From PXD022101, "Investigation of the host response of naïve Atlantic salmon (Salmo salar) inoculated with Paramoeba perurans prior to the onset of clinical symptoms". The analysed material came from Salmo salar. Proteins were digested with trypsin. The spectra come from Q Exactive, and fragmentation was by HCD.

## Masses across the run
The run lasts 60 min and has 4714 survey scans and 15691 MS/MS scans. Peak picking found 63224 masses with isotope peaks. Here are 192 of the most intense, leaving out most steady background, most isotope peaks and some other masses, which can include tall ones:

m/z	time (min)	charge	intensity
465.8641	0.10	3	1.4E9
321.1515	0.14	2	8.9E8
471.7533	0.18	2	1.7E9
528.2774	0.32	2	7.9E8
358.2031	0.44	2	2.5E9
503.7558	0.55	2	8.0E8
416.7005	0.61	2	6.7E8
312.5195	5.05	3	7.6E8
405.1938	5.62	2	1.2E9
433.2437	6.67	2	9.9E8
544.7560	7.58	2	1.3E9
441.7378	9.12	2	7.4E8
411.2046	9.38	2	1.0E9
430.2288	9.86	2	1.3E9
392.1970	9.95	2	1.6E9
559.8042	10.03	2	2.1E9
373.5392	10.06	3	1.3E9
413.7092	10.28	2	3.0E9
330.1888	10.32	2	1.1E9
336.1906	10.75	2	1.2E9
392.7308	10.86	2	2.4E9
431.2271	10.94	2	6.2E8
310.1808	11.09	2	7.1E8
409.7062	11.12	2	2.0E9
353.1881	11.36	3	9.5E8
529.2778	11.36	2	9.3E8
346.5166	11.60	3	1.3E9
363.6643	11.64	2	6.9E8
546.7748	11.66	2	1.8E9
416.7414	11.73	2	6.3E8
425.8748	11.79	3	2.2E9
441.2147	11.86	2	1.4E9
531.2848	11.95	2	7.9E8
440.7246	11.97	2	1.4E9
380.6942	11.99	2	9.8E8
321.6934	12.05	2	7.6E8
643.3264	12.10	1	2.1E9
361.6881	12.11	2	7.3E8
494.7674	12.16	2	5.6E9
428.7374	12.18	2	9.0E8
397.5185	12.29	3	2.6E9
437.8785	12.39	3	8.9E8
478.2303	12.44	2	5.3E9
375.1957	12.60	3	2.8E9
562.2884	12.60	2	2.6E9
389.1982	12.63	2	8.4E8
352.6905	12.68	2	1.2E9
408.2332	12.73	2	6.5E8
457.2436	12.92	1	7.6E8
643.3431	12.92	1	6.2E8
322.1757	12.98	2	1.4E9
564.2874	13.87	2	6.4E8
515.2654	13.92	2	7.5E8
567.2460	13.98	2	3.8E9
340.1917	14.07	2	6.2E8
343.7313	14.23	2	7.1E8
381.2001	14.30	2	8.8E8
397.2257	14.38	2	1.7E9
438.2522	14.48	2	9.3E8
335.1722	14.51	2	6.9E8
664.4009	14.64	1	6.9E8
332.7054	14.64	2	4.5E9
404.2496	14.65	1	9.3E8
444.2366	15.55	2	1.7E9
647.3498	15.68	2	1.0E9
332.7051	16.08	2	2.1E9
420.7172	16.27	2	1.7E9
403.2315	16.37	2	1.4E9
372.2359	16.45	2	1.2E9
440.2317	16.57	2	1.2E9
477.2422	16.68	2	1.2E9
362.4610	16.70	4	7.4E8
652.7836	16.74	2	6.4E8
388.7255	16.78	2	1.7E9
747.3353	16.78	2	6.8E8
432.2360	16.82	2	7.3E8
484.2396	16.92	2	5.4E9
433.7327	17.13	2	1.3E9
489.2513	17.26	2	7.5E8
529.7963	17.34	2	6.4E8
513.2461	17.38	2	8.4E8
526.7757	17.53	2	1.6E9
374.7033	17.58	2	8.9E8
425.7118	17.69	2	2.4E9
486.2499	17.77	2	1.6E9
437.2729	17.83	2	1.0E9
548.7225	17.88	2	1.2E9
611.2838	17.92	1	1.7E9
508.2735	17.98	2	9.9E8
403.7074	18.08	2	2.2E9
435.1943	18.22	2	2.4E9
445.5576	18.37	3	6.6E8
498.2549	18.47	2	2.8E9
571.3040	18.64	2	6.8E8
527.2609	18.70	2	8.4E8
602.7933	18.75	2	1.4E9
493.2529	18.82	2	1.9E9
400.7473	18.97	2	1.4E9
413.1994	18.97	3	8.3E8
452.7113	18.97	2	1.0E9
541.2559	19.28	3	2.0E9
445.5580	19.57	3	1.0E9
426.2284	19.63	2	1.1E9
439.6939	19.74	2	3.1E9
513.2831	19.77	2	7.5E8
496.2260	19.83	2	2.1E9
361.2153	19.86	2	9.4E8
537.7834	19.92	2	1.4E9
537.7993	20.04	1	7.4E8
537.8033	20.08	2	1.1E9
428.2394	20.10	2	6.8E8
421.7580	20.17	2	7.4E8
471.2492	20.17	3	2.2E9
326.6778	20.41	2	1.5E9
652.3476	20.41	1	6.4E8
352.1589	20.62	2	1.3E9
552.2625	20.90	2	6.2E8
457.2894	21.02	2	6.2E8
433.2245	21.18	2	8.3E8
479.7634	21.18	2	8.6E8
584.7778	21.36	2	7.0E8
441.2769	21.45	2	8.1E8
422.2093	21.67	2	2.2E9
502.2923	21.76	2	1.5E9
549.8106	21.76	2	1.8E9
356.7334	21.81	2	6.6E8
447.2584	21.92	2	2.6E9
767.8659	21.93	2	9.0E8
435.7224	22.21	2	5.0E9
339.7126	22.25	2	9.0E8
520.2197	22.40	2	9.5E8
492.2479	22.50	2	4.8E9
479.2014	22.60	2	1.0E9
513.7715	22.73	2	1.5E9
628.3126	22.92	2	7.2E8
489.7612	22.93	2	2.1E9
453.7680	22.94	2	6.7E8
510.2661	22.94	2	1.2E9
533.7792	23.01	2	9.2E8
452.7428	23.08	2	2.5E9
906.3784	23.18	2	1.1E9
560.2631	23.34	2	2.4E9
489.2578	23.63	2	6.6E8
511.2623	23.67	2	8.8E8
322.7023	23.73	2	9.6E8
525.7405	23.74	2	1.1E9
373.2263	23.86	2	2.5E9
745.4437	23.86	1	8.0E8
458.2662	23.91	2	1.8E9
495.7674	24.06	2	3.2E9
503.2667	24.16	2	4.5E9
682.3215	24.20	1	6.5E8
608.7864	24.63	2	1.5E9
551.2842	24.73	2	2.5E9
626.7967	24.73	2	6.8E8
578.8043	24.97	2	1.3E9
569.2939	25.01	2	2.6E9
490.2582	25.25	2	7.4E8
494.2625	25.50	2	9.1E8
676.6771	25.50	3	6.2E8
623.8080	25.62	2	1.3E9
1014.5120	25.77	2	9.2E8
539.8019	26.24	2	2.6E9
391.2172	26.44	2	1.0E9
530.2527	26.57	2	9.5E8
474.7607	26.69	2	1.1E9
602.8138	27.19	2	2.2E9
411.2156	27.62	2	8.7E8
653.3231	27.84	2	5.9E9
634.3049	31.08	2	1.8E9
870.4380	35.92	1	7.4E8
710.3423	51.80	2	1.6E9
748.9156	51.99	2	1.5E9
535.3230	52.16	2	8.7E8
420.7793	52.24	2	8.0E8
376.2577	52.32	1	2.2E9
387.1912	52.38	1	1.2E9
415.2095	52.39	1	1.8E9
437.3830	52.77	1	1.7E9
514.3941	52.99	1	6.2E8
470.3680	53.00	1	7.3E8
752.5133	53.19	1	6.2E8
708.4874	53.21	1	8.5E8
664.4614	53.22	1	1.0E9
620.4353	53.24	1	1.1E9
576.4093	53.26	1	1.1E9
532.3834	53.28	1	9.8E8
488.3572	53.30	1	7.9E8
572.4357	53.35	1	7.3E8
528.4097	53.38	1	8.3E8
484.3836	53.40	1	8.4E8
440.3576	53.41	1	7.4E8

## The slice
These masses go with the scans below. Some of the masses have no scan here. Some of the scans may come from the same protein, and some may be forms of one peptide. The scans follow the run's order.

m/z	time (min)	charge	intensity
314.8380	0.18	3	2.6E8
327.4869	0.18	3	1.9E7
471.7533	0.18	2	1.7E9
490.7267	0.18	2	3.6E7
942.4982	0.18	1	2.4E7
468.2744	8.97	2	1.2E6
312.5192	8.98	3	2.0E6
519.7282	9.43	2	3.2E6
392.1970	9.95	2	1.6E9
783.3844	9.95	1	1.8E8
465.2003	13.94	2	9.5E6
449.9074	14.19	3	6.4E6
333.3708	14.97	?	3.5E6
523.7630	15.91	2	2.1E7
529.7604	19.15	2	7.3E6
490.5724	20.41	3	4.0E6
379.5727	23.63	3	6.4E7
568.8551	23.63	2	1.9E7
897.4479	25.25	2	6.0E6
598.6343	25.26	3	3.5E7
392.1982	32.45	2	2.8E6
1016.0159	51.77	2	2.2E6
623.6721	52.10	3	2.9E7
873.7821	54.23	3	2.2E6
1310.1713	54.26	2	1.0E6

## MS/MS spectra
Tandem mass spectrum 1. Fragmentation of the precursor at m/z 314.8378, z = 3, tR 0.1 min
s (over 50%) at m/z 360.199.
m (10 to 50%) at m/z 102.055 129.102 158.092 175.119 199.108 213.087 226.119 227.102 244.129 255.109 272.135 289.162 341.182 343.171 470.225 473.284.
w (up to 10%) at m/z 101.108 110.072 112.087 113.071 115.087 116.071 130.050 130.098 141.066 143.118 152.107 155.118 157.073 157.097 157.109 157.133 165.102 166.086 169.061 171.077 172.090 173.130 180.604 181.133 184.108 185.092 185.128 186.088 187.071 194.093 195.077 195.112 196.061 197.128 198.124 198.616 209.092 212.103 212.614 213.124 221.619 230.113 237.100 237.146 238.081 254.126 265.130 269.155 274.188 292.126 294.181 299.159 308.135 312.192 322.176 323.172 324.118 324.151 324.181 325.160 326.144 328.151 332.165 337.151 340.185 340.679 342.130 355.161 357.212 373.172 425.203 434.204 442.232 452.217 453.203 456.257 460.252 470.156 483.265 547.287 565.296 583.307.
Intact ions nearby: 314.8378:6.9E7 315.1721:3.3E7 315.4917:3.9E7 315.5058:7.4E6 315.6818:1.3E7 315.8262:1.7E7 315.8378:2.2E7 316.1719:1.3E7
Interpreted peaks: 101.108 -> a1 | 102.055 -> imm E | 112.087 -> imm R-NH3 | 157.109 -> y1-H2O | 157.133 -> internal LA-CO | 158.092 -> y1-NH3 | 172.090 -> y3-NH3²⁺ | 175.119 -> y1 | 180.604 -> y3²⁺ | 185.092 -> internal DP-CO | 185.128 -> internal LA | 186.088 -> internal AN | 213.087 -> internal DP | 226.119 -> b2-H2O | 227.102 -> b2-NH3 | 237.146 -> y4²⁺ | 244.129 -> b2 | 272.135 -> y2-NH3 | 289.162 -> y2 | 322.176 -> internal PEL-H2O | 323.172 -> b3-H2O | 324.118 -> internal DPE-H2O | 340.185 -> internal PEL | 341.182 -> b3 | 342.130 -> internal DPE | 343.171 -> y3-NH3 | 360.199 -> y3 | 442.232 -> a4 | 452.217 -> b4-H2O | 453.203 -> b4-NH3 | 456.257 -> y4-NH3 | 470.225 -> b4 | 473.284 -> y4 | 565.296 -> b5-H2O | 583.307 -> b5
Plausible peptides:
#1 KDPELANR | 99%
From: Serotransferrin-1 (tf1, P80426) (or a close relative)

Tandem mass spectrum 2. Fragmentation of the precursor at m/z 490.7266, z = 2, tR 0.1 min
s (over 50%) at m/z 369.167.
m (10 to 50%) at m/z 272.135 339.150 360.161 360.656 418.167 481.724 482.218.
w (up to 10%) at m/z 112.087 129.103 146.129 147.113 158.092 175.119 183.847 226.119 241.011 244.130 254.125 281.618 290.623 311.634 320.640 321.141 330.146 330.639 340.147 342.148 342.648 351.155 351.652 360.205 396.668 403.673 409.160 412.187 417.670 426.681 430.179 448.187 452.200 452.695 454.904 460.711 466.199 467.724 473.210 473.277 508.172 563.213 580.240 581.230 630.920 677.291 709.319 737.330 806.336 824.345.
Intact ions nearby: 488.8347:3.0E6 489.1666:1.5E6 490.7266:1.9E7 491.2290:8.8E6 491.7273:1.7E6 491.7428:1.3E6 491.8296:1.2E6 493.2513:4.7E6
Relative to scan 1, the neutral mass is about 37.95 Da heavier. Recurring here: that scan's b2, y1 and y3. Moved by the same mass: that scan's b4 to 508.172.
Interpreted peaks: 112.087 -> imm R-NH3 | 158.092 -> y1-NH3 | 175.119 -> y1 | 226.119 -> b2-H2O | 244.130 -> b2 | 272.135 -> y2-NH3 | 311.634 -> y5-H2O²⁺ | 320.640 -> y5²⁺ | 360.161 -> y6-H2O²⁺ | 360.205 -> y3 | 360.656 -> y6-NH3²⁺ | 369.167 -> y6²⁺ | 403.673 -> b7²⁺ | 417.670 -> y7-H2O²⁺ | 418.167 -> y7-NH3²⁺ | 426.681 -> y7²⁺ | 481.724 -> precursor-H2O²⁺ | 482.218 -> precursor-NH3²⁺ | 508.172 -> b4 | 563.213 -> internal PE[Cation:Ca]LAN | 737.330 -> y6 | 806.336 -> b7
Plausible peptides:
#1 KDPELANR and a calcium ion in place of two protons (+37.947 Da), position not fixed by the fragments | 90%
From: Serotransferrin-1 (tf1, P80426) (or a close relative)

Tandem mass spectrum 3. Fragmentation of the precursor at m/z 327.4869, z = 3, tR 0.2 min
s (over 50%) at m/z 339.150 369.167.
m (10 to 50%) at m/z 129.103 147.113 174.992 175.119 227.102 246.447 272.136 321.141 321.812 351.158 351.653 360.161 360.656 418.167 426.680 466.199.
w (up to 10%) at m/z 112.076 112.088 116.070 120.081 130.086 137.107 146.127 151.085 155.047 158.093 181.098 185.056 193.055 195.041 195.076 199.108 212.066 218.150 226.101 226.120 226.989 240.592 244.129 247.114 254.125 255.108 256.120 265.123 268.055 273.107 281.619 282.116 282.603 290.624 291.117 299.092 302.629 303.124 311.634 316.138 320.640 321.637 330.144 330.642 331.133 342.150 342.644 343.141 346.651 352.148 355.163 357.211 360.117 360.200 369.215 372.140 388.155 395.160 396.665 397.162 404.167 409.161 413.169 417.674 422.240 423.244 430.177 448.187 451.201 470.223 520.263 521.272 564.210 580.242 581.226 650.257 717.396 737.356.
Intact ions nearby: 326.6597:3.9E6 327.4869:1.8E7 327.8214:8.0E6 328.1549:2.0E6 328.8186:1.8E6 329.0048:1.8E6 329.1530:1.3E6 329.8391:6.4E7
Same neutral mass and time as scan 2, whose b2, y3, y5²⁺, y6²⁺ and y7²⁺ recur. So it is probably the same peptide, though this scan can't settle it alone.
Interpreted peaks: none
Plausible peptides: unknown

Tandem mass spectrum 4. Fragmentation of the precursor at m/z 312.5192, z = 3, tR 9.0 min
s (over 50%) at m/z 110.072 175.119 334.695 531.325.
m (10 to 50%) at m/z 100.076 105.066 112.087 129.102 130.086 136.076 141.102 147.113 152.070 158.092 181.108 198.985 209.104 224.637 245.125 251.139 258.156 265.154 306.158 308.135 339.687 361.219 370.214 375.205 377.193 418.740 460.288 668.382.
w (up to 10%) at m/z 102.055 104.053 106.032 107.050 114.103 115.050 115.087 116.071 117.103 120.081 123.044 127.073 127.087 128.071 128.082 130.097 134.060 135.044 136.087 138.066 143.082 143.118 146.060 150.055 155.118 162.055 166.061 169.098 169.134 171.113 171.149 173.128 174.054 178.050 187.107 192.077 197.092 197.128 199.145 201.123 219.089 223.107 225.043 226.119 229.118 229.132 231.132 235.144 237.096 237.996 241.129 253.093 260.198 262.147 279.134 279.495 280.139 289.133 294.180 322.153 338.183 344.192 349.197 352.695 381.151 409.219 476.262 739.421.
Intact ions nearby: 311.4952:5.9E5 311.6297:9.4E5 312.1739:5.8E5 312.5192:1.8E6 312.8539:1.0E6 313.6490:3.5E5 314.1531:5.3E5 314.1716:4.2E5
Interpreted peaks: 110.072 -> imm H | 112.087 -> imm R-NH3 | 141.102 -> internal PA-CO | 143.118 -> internal AV-CO | 158.092 -> y1-NH3 | 169.098 -> internal PA | 169.134 -> a2 | 171.113 -> internal AV | 171.149 -> internal VV-CO | 175.119 -> y1 | 181.108 -> internal AH-CO | 187.107 -> internal VS | 197.128 -> b2 | 199.145 -> internal VV | 209.104 -> internal AH | 245.125 -> y2-NH3 | 262.147 -> y2 | 279.495 -> y8³⁺ | 280.139 -> internal AHA | 306.158 -> internal PAH | 334.695 -> y6²⁺ | 344.192 -> y3-NH3 | 361.219 -> y3 | 370.214 -> y7²⁺ | 377.193 -> internal PAHA | 418.740 -> y8²⁺ | 460.288 -> y4 | 476.262 -> b5 | 531.325 -> y5 | 668.382 -> y6 | 739.421 -> y7
Plausible peptides:
#1 VPAHAVVSR | 99%
From: Serotransferrin-1 (tf1, P80426) (or a close relative)

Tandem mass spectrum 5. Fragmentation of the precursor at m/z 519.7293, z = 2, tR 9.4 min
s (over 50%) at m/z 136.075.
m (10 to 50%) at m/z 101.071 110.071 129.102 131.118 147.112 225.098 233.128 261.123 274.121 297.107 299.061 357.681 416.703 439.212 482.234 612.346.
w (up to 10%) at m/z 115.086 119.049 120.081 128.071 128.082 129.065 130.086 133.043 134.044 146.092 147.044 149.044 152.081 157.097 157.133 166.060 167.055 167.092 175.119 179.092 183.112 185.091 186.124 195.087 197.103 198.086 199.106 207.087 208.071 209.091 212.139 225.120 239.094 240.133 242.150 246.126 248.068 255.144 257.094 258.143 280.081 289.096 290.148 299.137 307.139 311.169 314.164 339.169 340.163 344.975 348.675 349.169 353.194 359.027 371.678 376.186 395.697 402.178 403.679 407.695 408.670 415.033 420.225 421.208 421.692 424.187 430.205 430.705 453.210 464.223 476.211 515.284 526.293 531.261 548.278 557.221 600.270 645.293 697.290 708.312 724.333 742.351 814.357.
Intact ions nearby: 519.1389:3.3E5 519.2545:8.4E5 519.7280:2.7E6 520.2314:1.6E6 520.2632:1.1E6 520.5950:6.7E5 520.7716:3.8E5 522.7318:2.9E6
Interpreted peaks: 110.071 -> imm H | 134.044 -> y1 | 136.075 -> imm Y | 197.103 -> a2 | 207.087 -> b2-H2O | 225.098 -> b2 | 290.148 -> b5²⁺ | 297.107 -> y2 | 353.194 -> b3 | 371.678 -> b6²⁺ | 424.187 -> internal PYY | 453.210 -> b7²⁺ | 464.223 -> b4-H2O | 476.211 -> y7²⁺ | 482.234 -> b4 | 557.221 -> y4 | 724.333 -> b6-H2O | 742.351 -> b6 | 814.357 -> y6
Plausible peptides:
#1 SHKEPYYD | 99%
From: Serotransferrin-1 (tf1, P80426) (or a close relative)

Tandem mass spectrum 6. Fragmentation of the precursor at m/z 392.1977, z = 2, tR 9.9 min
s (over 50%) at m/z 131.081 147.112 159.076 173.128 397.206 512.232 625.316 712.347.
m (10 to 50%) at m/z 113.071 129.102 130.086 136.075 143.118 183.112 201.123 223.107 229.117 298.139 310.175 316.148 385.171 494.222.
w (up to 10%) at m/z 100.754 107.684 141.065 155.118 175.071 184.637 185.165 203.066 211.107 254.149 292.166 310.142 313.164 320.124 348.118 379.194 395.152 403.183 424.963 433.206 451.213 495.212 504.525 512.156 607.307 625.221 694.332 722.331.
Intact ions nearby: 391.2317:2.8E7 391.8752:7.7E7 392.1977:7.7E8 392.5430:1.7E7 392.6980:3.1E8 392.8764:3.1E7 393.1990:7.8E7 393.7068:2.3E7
Interpreted peaks: 129.102 -> y1-H2O | 130.086 -> y1-NH3 | 131.081 -> a2 | 136.075 -> imm Y | 141.065 -> b2-H2O | 147.112 -> y1 | 159.076 -> b2 | 173.128 -> internal SI-CO | 175.071 -> internal DS-CO | 183.112 -> internal SI-H2O | 201.123 -> internal SI | 203.066 -> internal DS | 229.117 -> internal ID | 254.149 -> b3-H2O | 292.166 -> y2-H2O | 298.139 -> internal SID-H2O | 310.175 -> y2 | 313.164 -> y5²⁺ | 316.148 -> internal SID | 379.194 -> y3-H2O | 397.206 -> y3 | 403.183 -> internal SIDS | 494.222 -> y4-H2O | 512.232 -> y4 | 607.307 -> y5-H2O | 625.316 -> y5 | 694.332 -> y6-H2O | 712.347 -> y6
Plausible peptides:
#1 ASIDSYK | 99%
From: Serotransferrin-1 (tf1, P80426) (or a close relative)

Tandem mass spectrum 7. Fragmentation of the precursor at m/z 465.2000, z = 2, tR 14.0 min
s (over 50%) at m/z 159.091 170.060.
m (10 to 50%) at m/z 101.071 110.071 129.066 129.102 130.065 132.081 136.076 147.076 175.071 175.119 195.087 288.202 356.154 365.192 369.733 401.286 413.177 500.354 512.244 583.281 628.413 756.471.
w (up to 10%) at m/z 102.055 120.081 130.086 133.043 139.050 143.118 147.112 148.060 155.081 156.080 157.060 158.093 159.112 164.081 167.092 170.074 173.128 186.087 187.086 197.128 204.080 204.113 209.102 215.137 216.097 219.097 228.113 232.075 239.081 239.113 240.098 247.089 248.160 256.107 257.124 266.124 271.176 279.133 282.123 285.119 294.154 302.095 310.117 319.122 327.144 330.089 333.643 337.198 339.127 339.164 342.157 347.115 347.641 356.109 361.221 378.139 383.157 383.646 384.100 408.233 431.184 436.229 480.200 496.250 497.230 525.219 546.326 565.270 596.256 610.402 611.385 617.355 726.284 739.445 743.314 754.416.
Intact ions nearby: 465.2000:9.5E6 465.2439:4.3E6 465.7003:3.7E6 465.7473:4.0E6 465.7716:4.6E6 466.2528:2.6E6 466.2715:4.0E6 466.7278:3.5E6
Interpreted peaks: 102.055 -> imm E | 110.071 -> imm H | 133.043 -> imm C(cam) | 148.060 -> y1 | 159.091 -> imm W | 219.097 -> y2 | 266.124 -> internal GHA | 294.154 -> internal VGH | 319.122 -> a2 | 347.115 -> b2 | 356.154 -> y3 | 365.192 -> internal AVGH | 413.177 -> y4 | 512.244 -> y5 | 565.270 -> y6-H2O | 583.281 -> y6 | 743.314 -> y7
Plausible peptides:
#1 WC[Carbamidomethyl]AVGHAE | 98%
From: Serotransferrin-1 (tf1, P80426) (or a close relative)

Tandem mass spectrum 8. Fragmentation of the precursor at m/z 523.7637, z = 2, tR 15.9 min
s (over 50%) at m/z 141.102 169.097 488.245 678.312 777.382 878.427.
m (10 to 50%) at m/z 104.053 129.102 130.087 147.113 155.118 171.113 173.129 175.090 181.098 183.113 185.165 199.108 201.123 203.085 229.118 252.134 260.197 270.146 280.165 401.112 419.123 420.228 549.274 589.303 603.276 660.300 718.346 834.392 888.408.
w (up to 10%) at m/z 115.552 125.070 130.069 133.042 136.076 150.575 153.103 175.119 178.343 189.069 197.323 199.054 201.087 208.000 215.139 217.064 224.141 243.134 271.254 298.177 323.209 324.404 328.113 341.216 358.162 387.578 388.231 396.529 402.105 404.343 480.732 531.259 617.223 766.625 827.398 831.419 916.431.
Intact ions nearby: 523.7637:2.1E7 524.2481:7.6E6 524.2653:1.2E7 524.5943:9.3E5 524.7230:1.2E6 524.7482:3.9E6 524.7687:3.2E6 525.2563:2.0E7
Interpreted peaks: 129.102 -> y1-H2O | 130.087 -> y1-NH3 | 133.042 -> imm C(cam) | 141.102 -> a2 | 147.113 -> y1 | 169.097 -> b2 | 171.113 -> internal PT-CO | 173.129 -> internal TV-CO | 181.098 -> internal PT-H2O | 183.113 -> internal TV-H2O | 199.108 -> internal PT | 201.123 -> internal TV | 229.118 -> internal VE | 252.134 -> b3-H2O | 260.197 -> y2 | 270.146 -> b3 | 280.165 -> internal PTV-H2O | 298.177 -> internal PTV | 358.162 -> internal VEE | 401.112 -> internal EEC[Carbamidomethyl]-H2O | 419.123 -> internal EEC[Carbamidomethyl] | 420.228 -> y3 | 488.245 -> y8²⁺ | 531.259 -> y4-H2O | 549.274 -> y4 | 660.300 -> y5-H2O | 678.312 -> y5 | 777.382 -> y6 | 878.427 -> y7
Plausible peptides:
#1 APTVEEC[Carbamidomethyl]IK | 99%
From: Serotransferrin-1 (tf1, P80426) (or a close relative)

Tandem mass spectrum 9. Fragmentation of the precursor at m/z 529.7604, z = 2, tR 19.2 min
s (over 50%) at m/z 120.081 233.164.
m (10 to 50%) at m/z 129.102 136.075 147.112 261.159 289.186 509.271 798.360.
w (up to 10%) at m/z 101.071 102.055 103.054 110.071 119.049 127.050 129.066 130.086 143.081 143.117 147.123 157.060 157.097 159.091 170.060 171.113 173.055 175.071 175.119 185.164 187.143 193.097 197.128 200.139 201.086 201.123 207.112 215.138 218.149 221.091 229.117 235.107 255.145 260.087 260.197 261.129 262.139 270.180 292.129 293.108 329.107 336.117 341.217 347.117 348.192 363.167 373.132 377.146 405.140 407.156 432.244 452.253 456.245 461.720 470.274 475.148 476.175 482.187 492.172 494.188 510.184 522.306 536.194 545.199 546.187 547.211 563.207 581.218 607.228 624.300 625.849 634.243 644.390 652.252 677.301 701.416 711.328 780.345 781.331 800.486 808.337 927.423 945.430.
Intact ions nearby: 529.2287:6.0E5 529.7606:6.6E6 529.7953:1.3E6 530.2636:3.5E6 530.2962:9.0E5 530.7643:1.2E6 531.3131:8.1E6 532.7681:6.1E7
Interpreted peaks: 120.081 -> imm F | 129.102 -> y1-H2O | 130.086 -> y1-NH3 | 136.075 -> imm Y | 143.081 -> internal AA | 147.112 -> y1 | 157.060 -> internal SS-H2O | 173.055 -> internal DG | 175.071 -> internal SS | 193.097 -> internal GY-CO | 200.139 -> y2-H2O | 201.123 -> y2-NH3 | 207.112 -> internal FS-CO | 218.149 -> y2 | 221.091 -> internal GY | 233.164 -> a2 | 235.107 -> internal FS | 260.087 -> internal SDG | 261.159 -> b2 | 289.186 -> y3 | 292.129 -> internal GYA | 336.117 -> internal DGY | 347.117 -> internal SSDG | 348.192 -> b3 | 363.167 -> internal GYAA | 407.156 -> internal DGYA | 452.253 -> y4 | 509.271 -> y5 | 624.300 -> y6 | 711.328 -> y7 | 780.345 -> y8-H2O | 781.331 -> y8-NH3 | 798.360 -> y8 | 927.423 -> y9-H2O | 945.430 -> y9
Plausible peptides:
#1 LFSSDGYAAK | 99%
From: Serotransferrin-1 (tf1, P80426) (or a close relative)

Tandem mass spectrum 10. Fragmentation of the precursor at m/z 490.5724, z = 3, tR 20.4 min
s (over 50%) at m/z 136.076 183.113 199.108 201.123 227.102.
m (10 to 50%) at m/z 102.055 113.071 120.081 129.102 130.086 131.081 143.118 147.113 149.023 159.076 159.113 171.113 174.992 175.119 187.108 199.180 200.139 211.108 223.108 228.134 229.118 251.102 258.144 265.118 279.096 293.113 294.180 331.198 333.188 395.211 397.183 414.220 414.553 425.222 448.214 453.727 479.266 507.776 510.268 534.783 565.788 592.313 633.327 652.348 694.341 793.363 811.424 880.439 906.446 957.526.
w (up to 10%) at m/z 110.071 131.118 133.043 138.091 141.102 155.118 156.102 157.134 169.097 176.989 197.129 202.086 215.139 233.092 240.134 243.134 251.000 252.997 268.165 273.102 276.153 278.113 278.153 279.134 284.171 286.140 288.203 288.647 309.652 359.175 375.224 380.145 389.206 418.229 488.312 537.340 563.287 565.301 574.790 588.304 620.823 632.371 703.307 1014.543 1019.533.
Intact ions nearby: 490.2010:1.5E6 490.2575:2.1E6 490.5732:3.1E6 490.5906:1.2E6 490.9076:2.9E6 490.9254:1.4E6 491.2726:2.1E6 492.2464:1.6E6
Interpreted peaks: 102.055 -> imm E | 131.081 -> a2 | 133.043 -> imm C(cam) | 136.076 -> imm Y | 159.076 -> b2 | 175.119 -> y1 | 333.188 -> y3 | 380.145 -> internal SYE | 397.183 -> y6²⁺ | 448.214 -> y4 | 453.727 -> y7²⁺ | 510.268 -> y8²⁺ | 565.788 -> y9-H2O²⁺ | 574.790 -> y9²⁺ | 633.327 -> y5 | 793.363 -> y6 | 906.446 -> y7 | 1019.533 -> y8
Plausible peptides:
#1 ASYELLC[Carbamidomethyl]K[Carbamidomethyl]DGTR | 75%
From: Serotransferrin-1 (tf1, P80426) (or a close relative), if the peptide is right

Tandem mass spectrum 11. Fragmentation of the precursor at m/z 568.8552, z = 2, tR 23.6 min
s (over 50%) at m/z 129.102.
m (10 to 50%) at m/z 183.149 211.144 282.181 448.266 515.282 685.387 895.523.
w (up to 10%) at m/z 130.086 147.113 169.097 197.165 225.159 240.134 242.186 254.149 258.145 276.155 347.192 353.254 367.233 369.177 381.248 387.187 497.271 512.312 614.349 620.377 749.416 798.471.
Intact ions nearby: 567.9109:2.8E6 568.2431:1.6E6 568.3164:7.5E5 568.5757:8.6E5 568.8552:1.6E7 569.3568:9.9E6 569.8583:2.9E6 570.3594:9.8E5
Interpreted peaks: 129.102 -> y1-H2O | 130.086 -> y1-NH3 | 147.113 -> y1 | 169.097 -> internal PA | 183.149 -> internal PL-CO | 211.144 -> internal PL | 225.159 -> b2-NH3 | 240.134 -> internal PAA | 242.186 -> b2 | 258.145 -> y5²⁺ | 276.155 -> y2 | 282.181 -> internal PLA | 347.192 -> y3 | 369.177 -> internal PAAE | 381.248 -> internal PLAV | 448.266 -> y9²⁺ | 497.271 -> y5-H2O | 512.312 -> y10²⁺ | 515.282 -> y5 | 614.349 -> y6 | 685.387 -> y7 | 798.471 -> y8 | 895.523 -> y9
Plausible peptides:
#1 IKPLAVPAAEK | 99%
From: Serotransferrin-1 (tf1, P80426) (or a close relative)

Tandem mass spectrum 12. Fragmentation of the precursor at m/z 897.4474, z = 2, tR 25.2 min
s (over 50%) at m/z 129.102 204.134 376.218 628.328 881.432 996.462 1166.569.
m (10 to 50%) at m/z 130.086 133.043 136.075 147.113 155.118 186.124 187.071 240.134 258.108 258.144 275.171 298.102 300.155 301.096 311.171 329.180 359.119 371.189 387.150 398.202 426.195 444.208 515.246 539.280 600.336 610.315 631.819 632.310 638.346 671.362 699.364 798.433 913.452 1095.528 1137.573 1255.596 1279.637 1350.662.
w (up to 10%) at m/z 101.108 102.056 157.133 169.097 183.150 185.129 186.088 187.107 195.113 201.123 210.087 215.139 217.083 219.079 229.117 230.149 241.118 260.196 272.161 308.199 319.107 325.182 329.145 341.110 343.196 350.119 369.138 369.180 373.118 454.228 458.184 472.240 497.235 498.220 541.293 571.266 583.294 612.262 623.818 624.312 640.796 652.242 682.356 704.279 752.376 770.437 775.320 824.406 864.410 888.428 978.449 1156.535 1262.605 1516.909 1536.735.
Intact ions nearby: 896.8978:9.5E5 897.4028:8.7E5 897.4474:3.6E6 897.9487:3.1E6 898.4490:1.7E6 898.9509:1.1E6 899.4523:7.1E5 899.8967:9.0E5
Interpreted peaks: 101.108 -> a1 | 102.056 -> imm E | 129.102 -> y1-H2O | 130.086 -> y1-NH3 | 136.075 -> imm Y | 147.113 -> y1 | 157.133 -> internal AI-CO | 185.129 -> internal AI | 186.124 -> y2-H2O | 187.071 -> internal AD | 187.107 -> y2-NH3 | 201.123 -> internal EV-CO | 204.134 -> y2 | 229.117 -> internal EV | 230.149 -> a2 | 240.134 -> b2-H2O | 241.118 -> b2-NH3 | 258.108 -> internal ADA | 258.144 -> b2 | 275.171 -> y3 | 300.155 -> internal DAI | 311.171 -> b3-H2O | 329.145 -> internal VDGG | 329.180 -> b3 | 359.119 -> internal DGGE | 371.189 -> internal ADAI | 376.218 -> y4 | 387.150 -> internal EADA | 426.195 -> b4-H2O | 444.208 -> b4 | 497.235 -> b5-H2O | 498.220 -> b5-NH3 | 515.246 -> b5 | 539.280 -> y5 | 600.336 -> a6 | 610.315 -> b6-H2O | 628.328 -> b6 | 631.819 -> y13-NH3²⁺ | 638.346 -> y6 | 699.364 -> b7 | 770.437 -> a8 | 798.433 -> b8 | 824.406 -> y8 | 864.410 -> y9-NH3 | 881.432 -> y9 | 888.428 -> precursor-H2O²⁺ | 913.452 -> b9 | 978.449 -> y10-H2O | 996.462 -> y10 | 1095.528 -> y11 | 1156.535 -> b12 | 1166.569 -> y12 | 1255.596 -> b13 | 1262.605 -> y13-NH3 | 1279.637 -> y13 | 1536.735 -> y16
Plausible peptides:
#1 KEADAIAVDGGEVYTAGK | 99%
From: Serotransferrin-1 (tf1, P80426) (or a close relative)

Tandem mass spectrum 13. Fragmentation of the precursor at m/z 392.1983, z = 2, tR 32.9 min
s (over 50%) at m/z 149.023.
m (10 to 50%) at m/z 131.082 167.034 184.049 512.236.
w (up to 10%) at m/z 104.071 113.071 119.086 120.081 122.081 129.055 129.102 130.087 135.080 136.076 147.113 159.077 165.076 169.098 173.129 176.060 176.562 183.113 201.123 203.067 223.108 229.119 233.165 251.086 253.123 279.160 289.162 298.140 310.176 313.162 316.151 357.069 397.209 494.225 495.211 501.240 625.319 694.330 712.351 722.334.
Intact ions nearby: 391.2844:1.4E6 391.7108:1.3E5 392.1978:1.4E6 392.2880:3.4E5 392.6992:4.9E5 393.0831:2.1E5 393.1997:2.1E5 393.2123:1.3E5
The same precursor as scan 6, but 23 min later. Shared peaks include scan 6's b2, y1, y2, y3, y4, y5, y5²⁺ and y6.
Interpreted peaks: 129.102 -> y1-H2O | 130.087 -> y1-NH3 | 131.082 -> a2 | 136.076 -> imm Y | 147.113 -> y1 | 159.077 -> b2 | 298.140 -> internal SID-H2O | 310.176 -> y2 | 313.162 -> y5²⁺ | 316.151 -> internal SID | 397.209 -> y3 | 494.225 -> y4-H2O | 495.211 -> y4-NH3 | 512.236 -> y4 | 625.319 -> y5 | 712.351 -> y6
Plausible peptides:
#1 ASIDSYK | 99%
From: Serotransferrin-1 (tf1, P80426) (or a close relative)

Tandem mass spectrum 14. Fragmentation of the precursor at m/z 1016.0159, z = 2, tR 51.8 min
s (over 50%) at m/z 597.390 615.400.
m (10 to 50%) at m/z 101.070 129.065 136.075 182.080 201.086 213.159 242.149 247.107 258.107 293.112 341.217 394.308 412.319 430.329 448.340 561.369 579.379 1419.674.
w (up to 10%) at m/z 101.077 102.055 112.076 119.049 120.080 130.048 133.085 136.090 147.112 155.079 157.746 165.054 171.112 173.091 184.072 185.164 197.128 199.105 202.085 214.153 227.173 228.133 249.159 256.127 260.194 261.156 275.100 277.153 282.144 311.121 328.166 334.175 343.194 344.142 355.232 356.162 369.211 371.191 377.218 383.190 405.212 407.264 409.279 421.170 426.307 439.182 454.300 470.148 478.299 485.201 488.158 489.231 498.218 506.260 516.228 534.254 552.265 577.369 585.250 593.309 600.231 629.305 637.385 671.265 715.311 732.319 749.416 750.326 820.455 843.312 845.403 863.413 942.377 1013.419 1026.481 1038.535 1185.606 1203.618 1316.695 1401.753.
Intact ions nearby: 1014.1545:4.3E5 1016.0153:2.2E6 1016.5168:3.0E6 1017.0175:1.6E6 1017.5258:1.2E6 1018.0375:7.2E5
Interpreted peaks: 101.070 -> imm Q | 102.055 -> imm E | 120.080 -> imm F | 136.075 -> imm Y | 182.080 -> y1 | 185.164 -> a2 | 213.159 -> b2 | 242.149 -> internal LGA | 258.107 -> internal GAE | 293.112 -> y2-H2O | 311.121 -> y2 | 334.175 -> internal YLG | 341.217 -> b3 | 371.191 -> internal LGAE | 405.212 -> internal YLGA | 421.170 -> y4-H2O | 426.307 -> a4 | 439.182 -> y4 | 454.300 -> b4 | 516.228 -> internal PTTTD | 534.254 -> y5-H2O | 552.265 -> y5 | 1038.535 -> b10-H2O | 1185.606 -> b11-H2O | 1203.618 -> b11 | 1316.695 -> b12
Plausible peptides:
#1 LVQLPTTTDSFLYLGAEY | 99%
From: Serotransferrin-1 (tf1, P80426) (or a close relative)

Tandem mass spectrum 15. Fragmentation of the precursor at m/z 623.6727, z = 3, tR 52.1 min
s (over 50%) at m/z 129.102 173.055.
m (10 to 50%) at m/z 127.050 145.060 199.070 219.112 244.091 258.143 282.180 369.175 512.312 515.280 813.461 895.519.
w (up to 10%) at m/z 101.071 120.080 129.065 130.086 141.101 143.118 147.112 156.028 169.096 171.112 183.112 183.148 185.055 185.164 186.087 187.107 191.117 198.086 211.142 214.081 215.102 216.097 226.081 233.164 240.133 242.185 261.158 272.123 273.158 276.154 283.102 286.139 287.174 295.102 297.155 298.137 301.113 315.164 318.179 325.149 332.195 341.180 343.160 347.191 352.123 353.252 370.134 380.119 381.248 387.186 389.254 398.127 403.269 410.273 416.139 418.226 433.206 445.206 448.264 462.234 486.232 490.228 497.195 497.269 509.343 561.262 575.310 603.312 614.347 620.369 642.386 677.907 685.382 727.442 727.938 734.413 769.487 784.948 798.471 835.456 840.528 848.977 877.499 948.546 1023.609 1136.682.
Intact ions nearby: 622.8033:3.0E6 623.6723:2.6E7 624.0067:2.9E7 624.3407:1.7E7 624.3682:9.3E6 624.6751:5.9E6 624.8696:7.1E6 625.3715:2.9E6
Compared with scan 11, the neutral mass is about 732.30 Da heavier. Recurring here: scan 11's y5, y5²⁺, y6, y7, y8, y9, y9²⁺ and y10²⁺.
Interpreted peaks: 101.071 -> internal GA-CO | 120.080 -> imm F | 129.065 -> internal GA | 129.102 -> y1-H2O | 130.086 -> y1-NH3 | 141.101 -> internal PA-CO | 143.118 -> internal VA-CO | 145.060 -> a2 | 147.112 -> y1 | 169.096 -> internal PA | 171.112 -> internal VA | 173.055 -> b2 | 183.148 -> internal PL-CO | 186.087 -> internal GAG | 187.107 -> internal DV-CO | 191.117 -> internal AF-CO | 211.142 -> internal PL | 215.102 -> internal DV | 216.097 -> a3 | 219.112 -> internal AF | 226.081 -> b3-H2O | 233.164 -> internal FI-CO | 240.133 -> internal PAA | 242.185 -> internal IK | 244.091 -> b3 | 258.143 -> y5²⁺ | 261.158 -> internal FI | 272.123 -> internal GDV | 276.154 -> y2 | 282.180 -> internal PLA | 283.102 -> b4-H2O | 286.139 -> internal DVA | 301.113 -> b4 | 318.179 -> internal VAF | 332.195 -> internal AFI | 343.160 -> internal AGDV | 347.191 -> y3 | 369.175 -> internal PAAE | 381.248 -> internal PLAV | 389.254 -> internal FIK | 398.127 -> b5-H2O | 410.273 -> internal KPLA | 416.139 -> b5 | 418.226 -> y4 | 433.206 -> internal DVAF | 448.264 -> y9²⁺ | 497.195 -> b6-H2O | 497.269 -> y5-H2O | 512.312 -> y10²⁺ | 515.280 -> y5 | 614.347 -> y6 | 642.386 -> y12²⁺ | 677.907 -> y13²⁺ | 685.382 -> y7 | 727.442 -> y14²⁺ | 727.938 -> y14²⁺ 13C | 784.948 -> y15²⁺ | 798.471 -> y8 | 813.461 -> y16²⁺ | 848.977 -> y17²⁺ | 877.499 -> y18²⁺ | 895.519 -> y9 | 1023.609 -> y10
Plausible peptides:
#1 DGAGDVAFIKPLAVPAAEK | 99%
From: Serotransferrin-1 (tf1, P80426) (or a close relative)

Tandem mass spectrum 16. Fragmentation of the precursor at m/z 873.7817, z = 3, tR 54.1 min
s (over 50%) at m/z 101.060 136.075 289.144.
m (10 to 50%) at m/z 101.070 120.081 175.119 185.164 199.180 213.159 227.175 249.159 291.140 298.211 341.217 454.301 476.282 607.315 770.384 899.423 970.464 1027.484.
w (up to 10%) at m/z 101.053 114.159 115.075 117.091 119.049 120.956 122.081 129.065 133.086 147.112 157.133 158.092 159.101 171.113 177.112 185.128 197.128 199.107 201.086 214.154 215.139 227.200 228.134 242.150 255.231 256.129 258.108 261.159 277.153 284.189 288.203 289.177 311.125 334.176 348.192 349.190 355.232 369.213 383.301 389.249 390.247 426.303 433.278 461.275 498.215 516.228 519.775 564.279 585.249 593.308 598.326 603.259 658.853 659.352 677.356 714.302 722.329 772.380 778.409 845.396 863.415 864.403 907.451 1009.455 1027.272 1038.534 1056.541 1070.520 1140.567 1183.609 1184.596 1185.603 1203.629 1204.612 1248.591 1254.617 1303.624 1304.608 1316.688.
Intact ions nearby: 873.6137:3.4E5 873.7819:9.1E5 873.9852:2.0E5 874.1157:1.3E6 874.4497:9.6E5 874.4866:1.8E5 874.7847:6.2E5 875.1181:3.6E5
Compared with scan 14, this peptide measures about 588.31 Da heavier. Shared peaks include scan 14's b2, b3, b4 and b11. Moved by the same mass: scan 14's y1 to 770.384 (y6 here), y2 to 899.423 (y7 here), y4 to 1027.484 (y9 here), y5 to 1140.567 (y10 here).
Interpreted peaks: 101.070 -> imm Q | 120.081 -> imm F | 129.065 -> internal GA | 136.075 -> imm Y | 158.092 -> y1-NH3 | 171.113 -> internal LG | 175.119 -> y1 | 185.164 -> a2 | 197.128 -> internal TI-H2O | 199.107 -> internal PT | 201.086 -> internal AE | 213.159 -> b2 | 214.154 -> internal QL-CO | 215.139 -> internal TI | 228.134 -> internal VQ | 242.150 -> internal QL | 249.159 -> internal LY-CO | 258.108 -> internal GAE | 261.159 -> internal FL | 277.153 -> internal LY | 288.203 -> y2 | 334.176 -> internal YLG | 341.217 -> b3 | 348.192 -> internal SFL | 389.249 -> y3 | 426.303 -> a4 | 454.301 -> b4 | 476.282 -> y4 | 516.228 -> internal PTTTD | 603.259 -> internal PTTTDS | 607.315 -> y5 | 770.384 -> y6 | 899.423 -> y7 | 970.464 -> y8 | 1027.484 -> y9 | 1038.534 -> b10-H2O | 1140.567 -> y10 | 1185.603 -> b11-H2O | 1203.629 -> b11 | 1303.624 -> y11
Plausible peptides:
#1 LVQLPTTTDSFLYLGAEYMSTIR | 99%
From: Serotransferrin-1 (tf1, P80426) (or a close relative)

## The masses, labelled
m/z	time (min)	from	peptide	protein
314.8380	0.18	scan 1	KDPELANR	tf1 (or a close relative)
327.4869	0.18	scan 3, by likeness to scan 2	KDPELANR and a calcium ion in place of two protons (+37.947 Da), position not fixed by the fragments	tf1 (or a close relative)
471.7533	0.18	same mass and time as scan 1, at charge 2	KDPELANR	tf1 (or a close relative)
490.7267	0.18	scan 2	KDPELANR plus a calcium ion in place of two protons (+37.947 Da), site not determined	tf1 (or a close relative)
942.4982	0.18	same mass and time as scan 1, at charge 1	KDPELANR	tf1 (or a close relative)
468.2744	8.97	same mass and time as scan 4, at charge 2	VPAHAVVSR	tf1 (or a close relative)
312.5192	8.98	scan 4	VPAHAVVSR	tf1 (or a close relative)
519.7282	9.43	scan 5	SHKEPYYD	tf1 (or a close relative)
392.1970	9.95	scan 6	ASIDSYK	tf1 (or a close relative)
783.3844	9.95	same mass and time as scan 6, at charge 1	ASIDSYK	tf1 (or a close relative)
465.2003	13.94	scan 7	WC[Carbamidomethyl]AVGHAE	tf1 (or a close relative)
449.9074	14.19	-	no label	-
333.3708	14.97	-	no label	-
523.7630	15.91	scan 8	APTVEEC[Carbamidomethyl]IK	tf1 (or a close relative)
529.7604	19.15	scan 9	LFSSDGYAAK	tf1 (or a close relative)
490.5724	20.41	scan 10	ASYELLC[Carbamidomethyl]K[Carbamidomethyl]DGTR (uncertain)	tf1 (or a close relative), if the peptide is right
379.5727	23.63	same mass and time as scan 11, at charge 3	IKPLAVPAAEK	tf1 (or a close relative)
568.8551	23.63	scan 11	IKPLAVPAAEK	tf1 (or a close relative)
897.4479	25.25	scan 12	KEADAIAVDGGEVYTAGK	tf1 (or a close relative)
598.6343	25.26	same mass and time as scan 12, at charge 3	KEADAIAVDGGEVYTAGK	tf1 (or a close relative)
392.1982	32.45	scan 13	ASIDSYK	tf1 (or a close relative)
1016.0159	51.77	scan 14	LVQLPTTTDSFLYLGAEY	tf1 (or a close relative)
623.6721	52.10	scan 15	DGAGDVAFIKPLAVPAAEK	tf1 (or a close relative)
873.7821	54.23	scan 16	LVQLPTTTDSFLYLGAEYMSTIR	tf1 (or a close relative)
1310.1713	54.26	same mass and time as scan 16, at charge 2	LVQLPTTTDSFLYLGAEYMSTIR	tf1 (or a close relative)

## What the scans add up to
- Scans 1, 2, 4, 5, 6, 7, 8, 9, 11, 12, 13, 14, 15 and 16: 12 peptides of Serotransferrin-1 (tf1, P80426). These scans cover residues 193-200, 210-228, 241-247, 254-270, 283-292, 303-325, 342-349, 373-381 and 386-403 of its 690 residues. Each could also come from a close relative. Scan 10 may belong here too.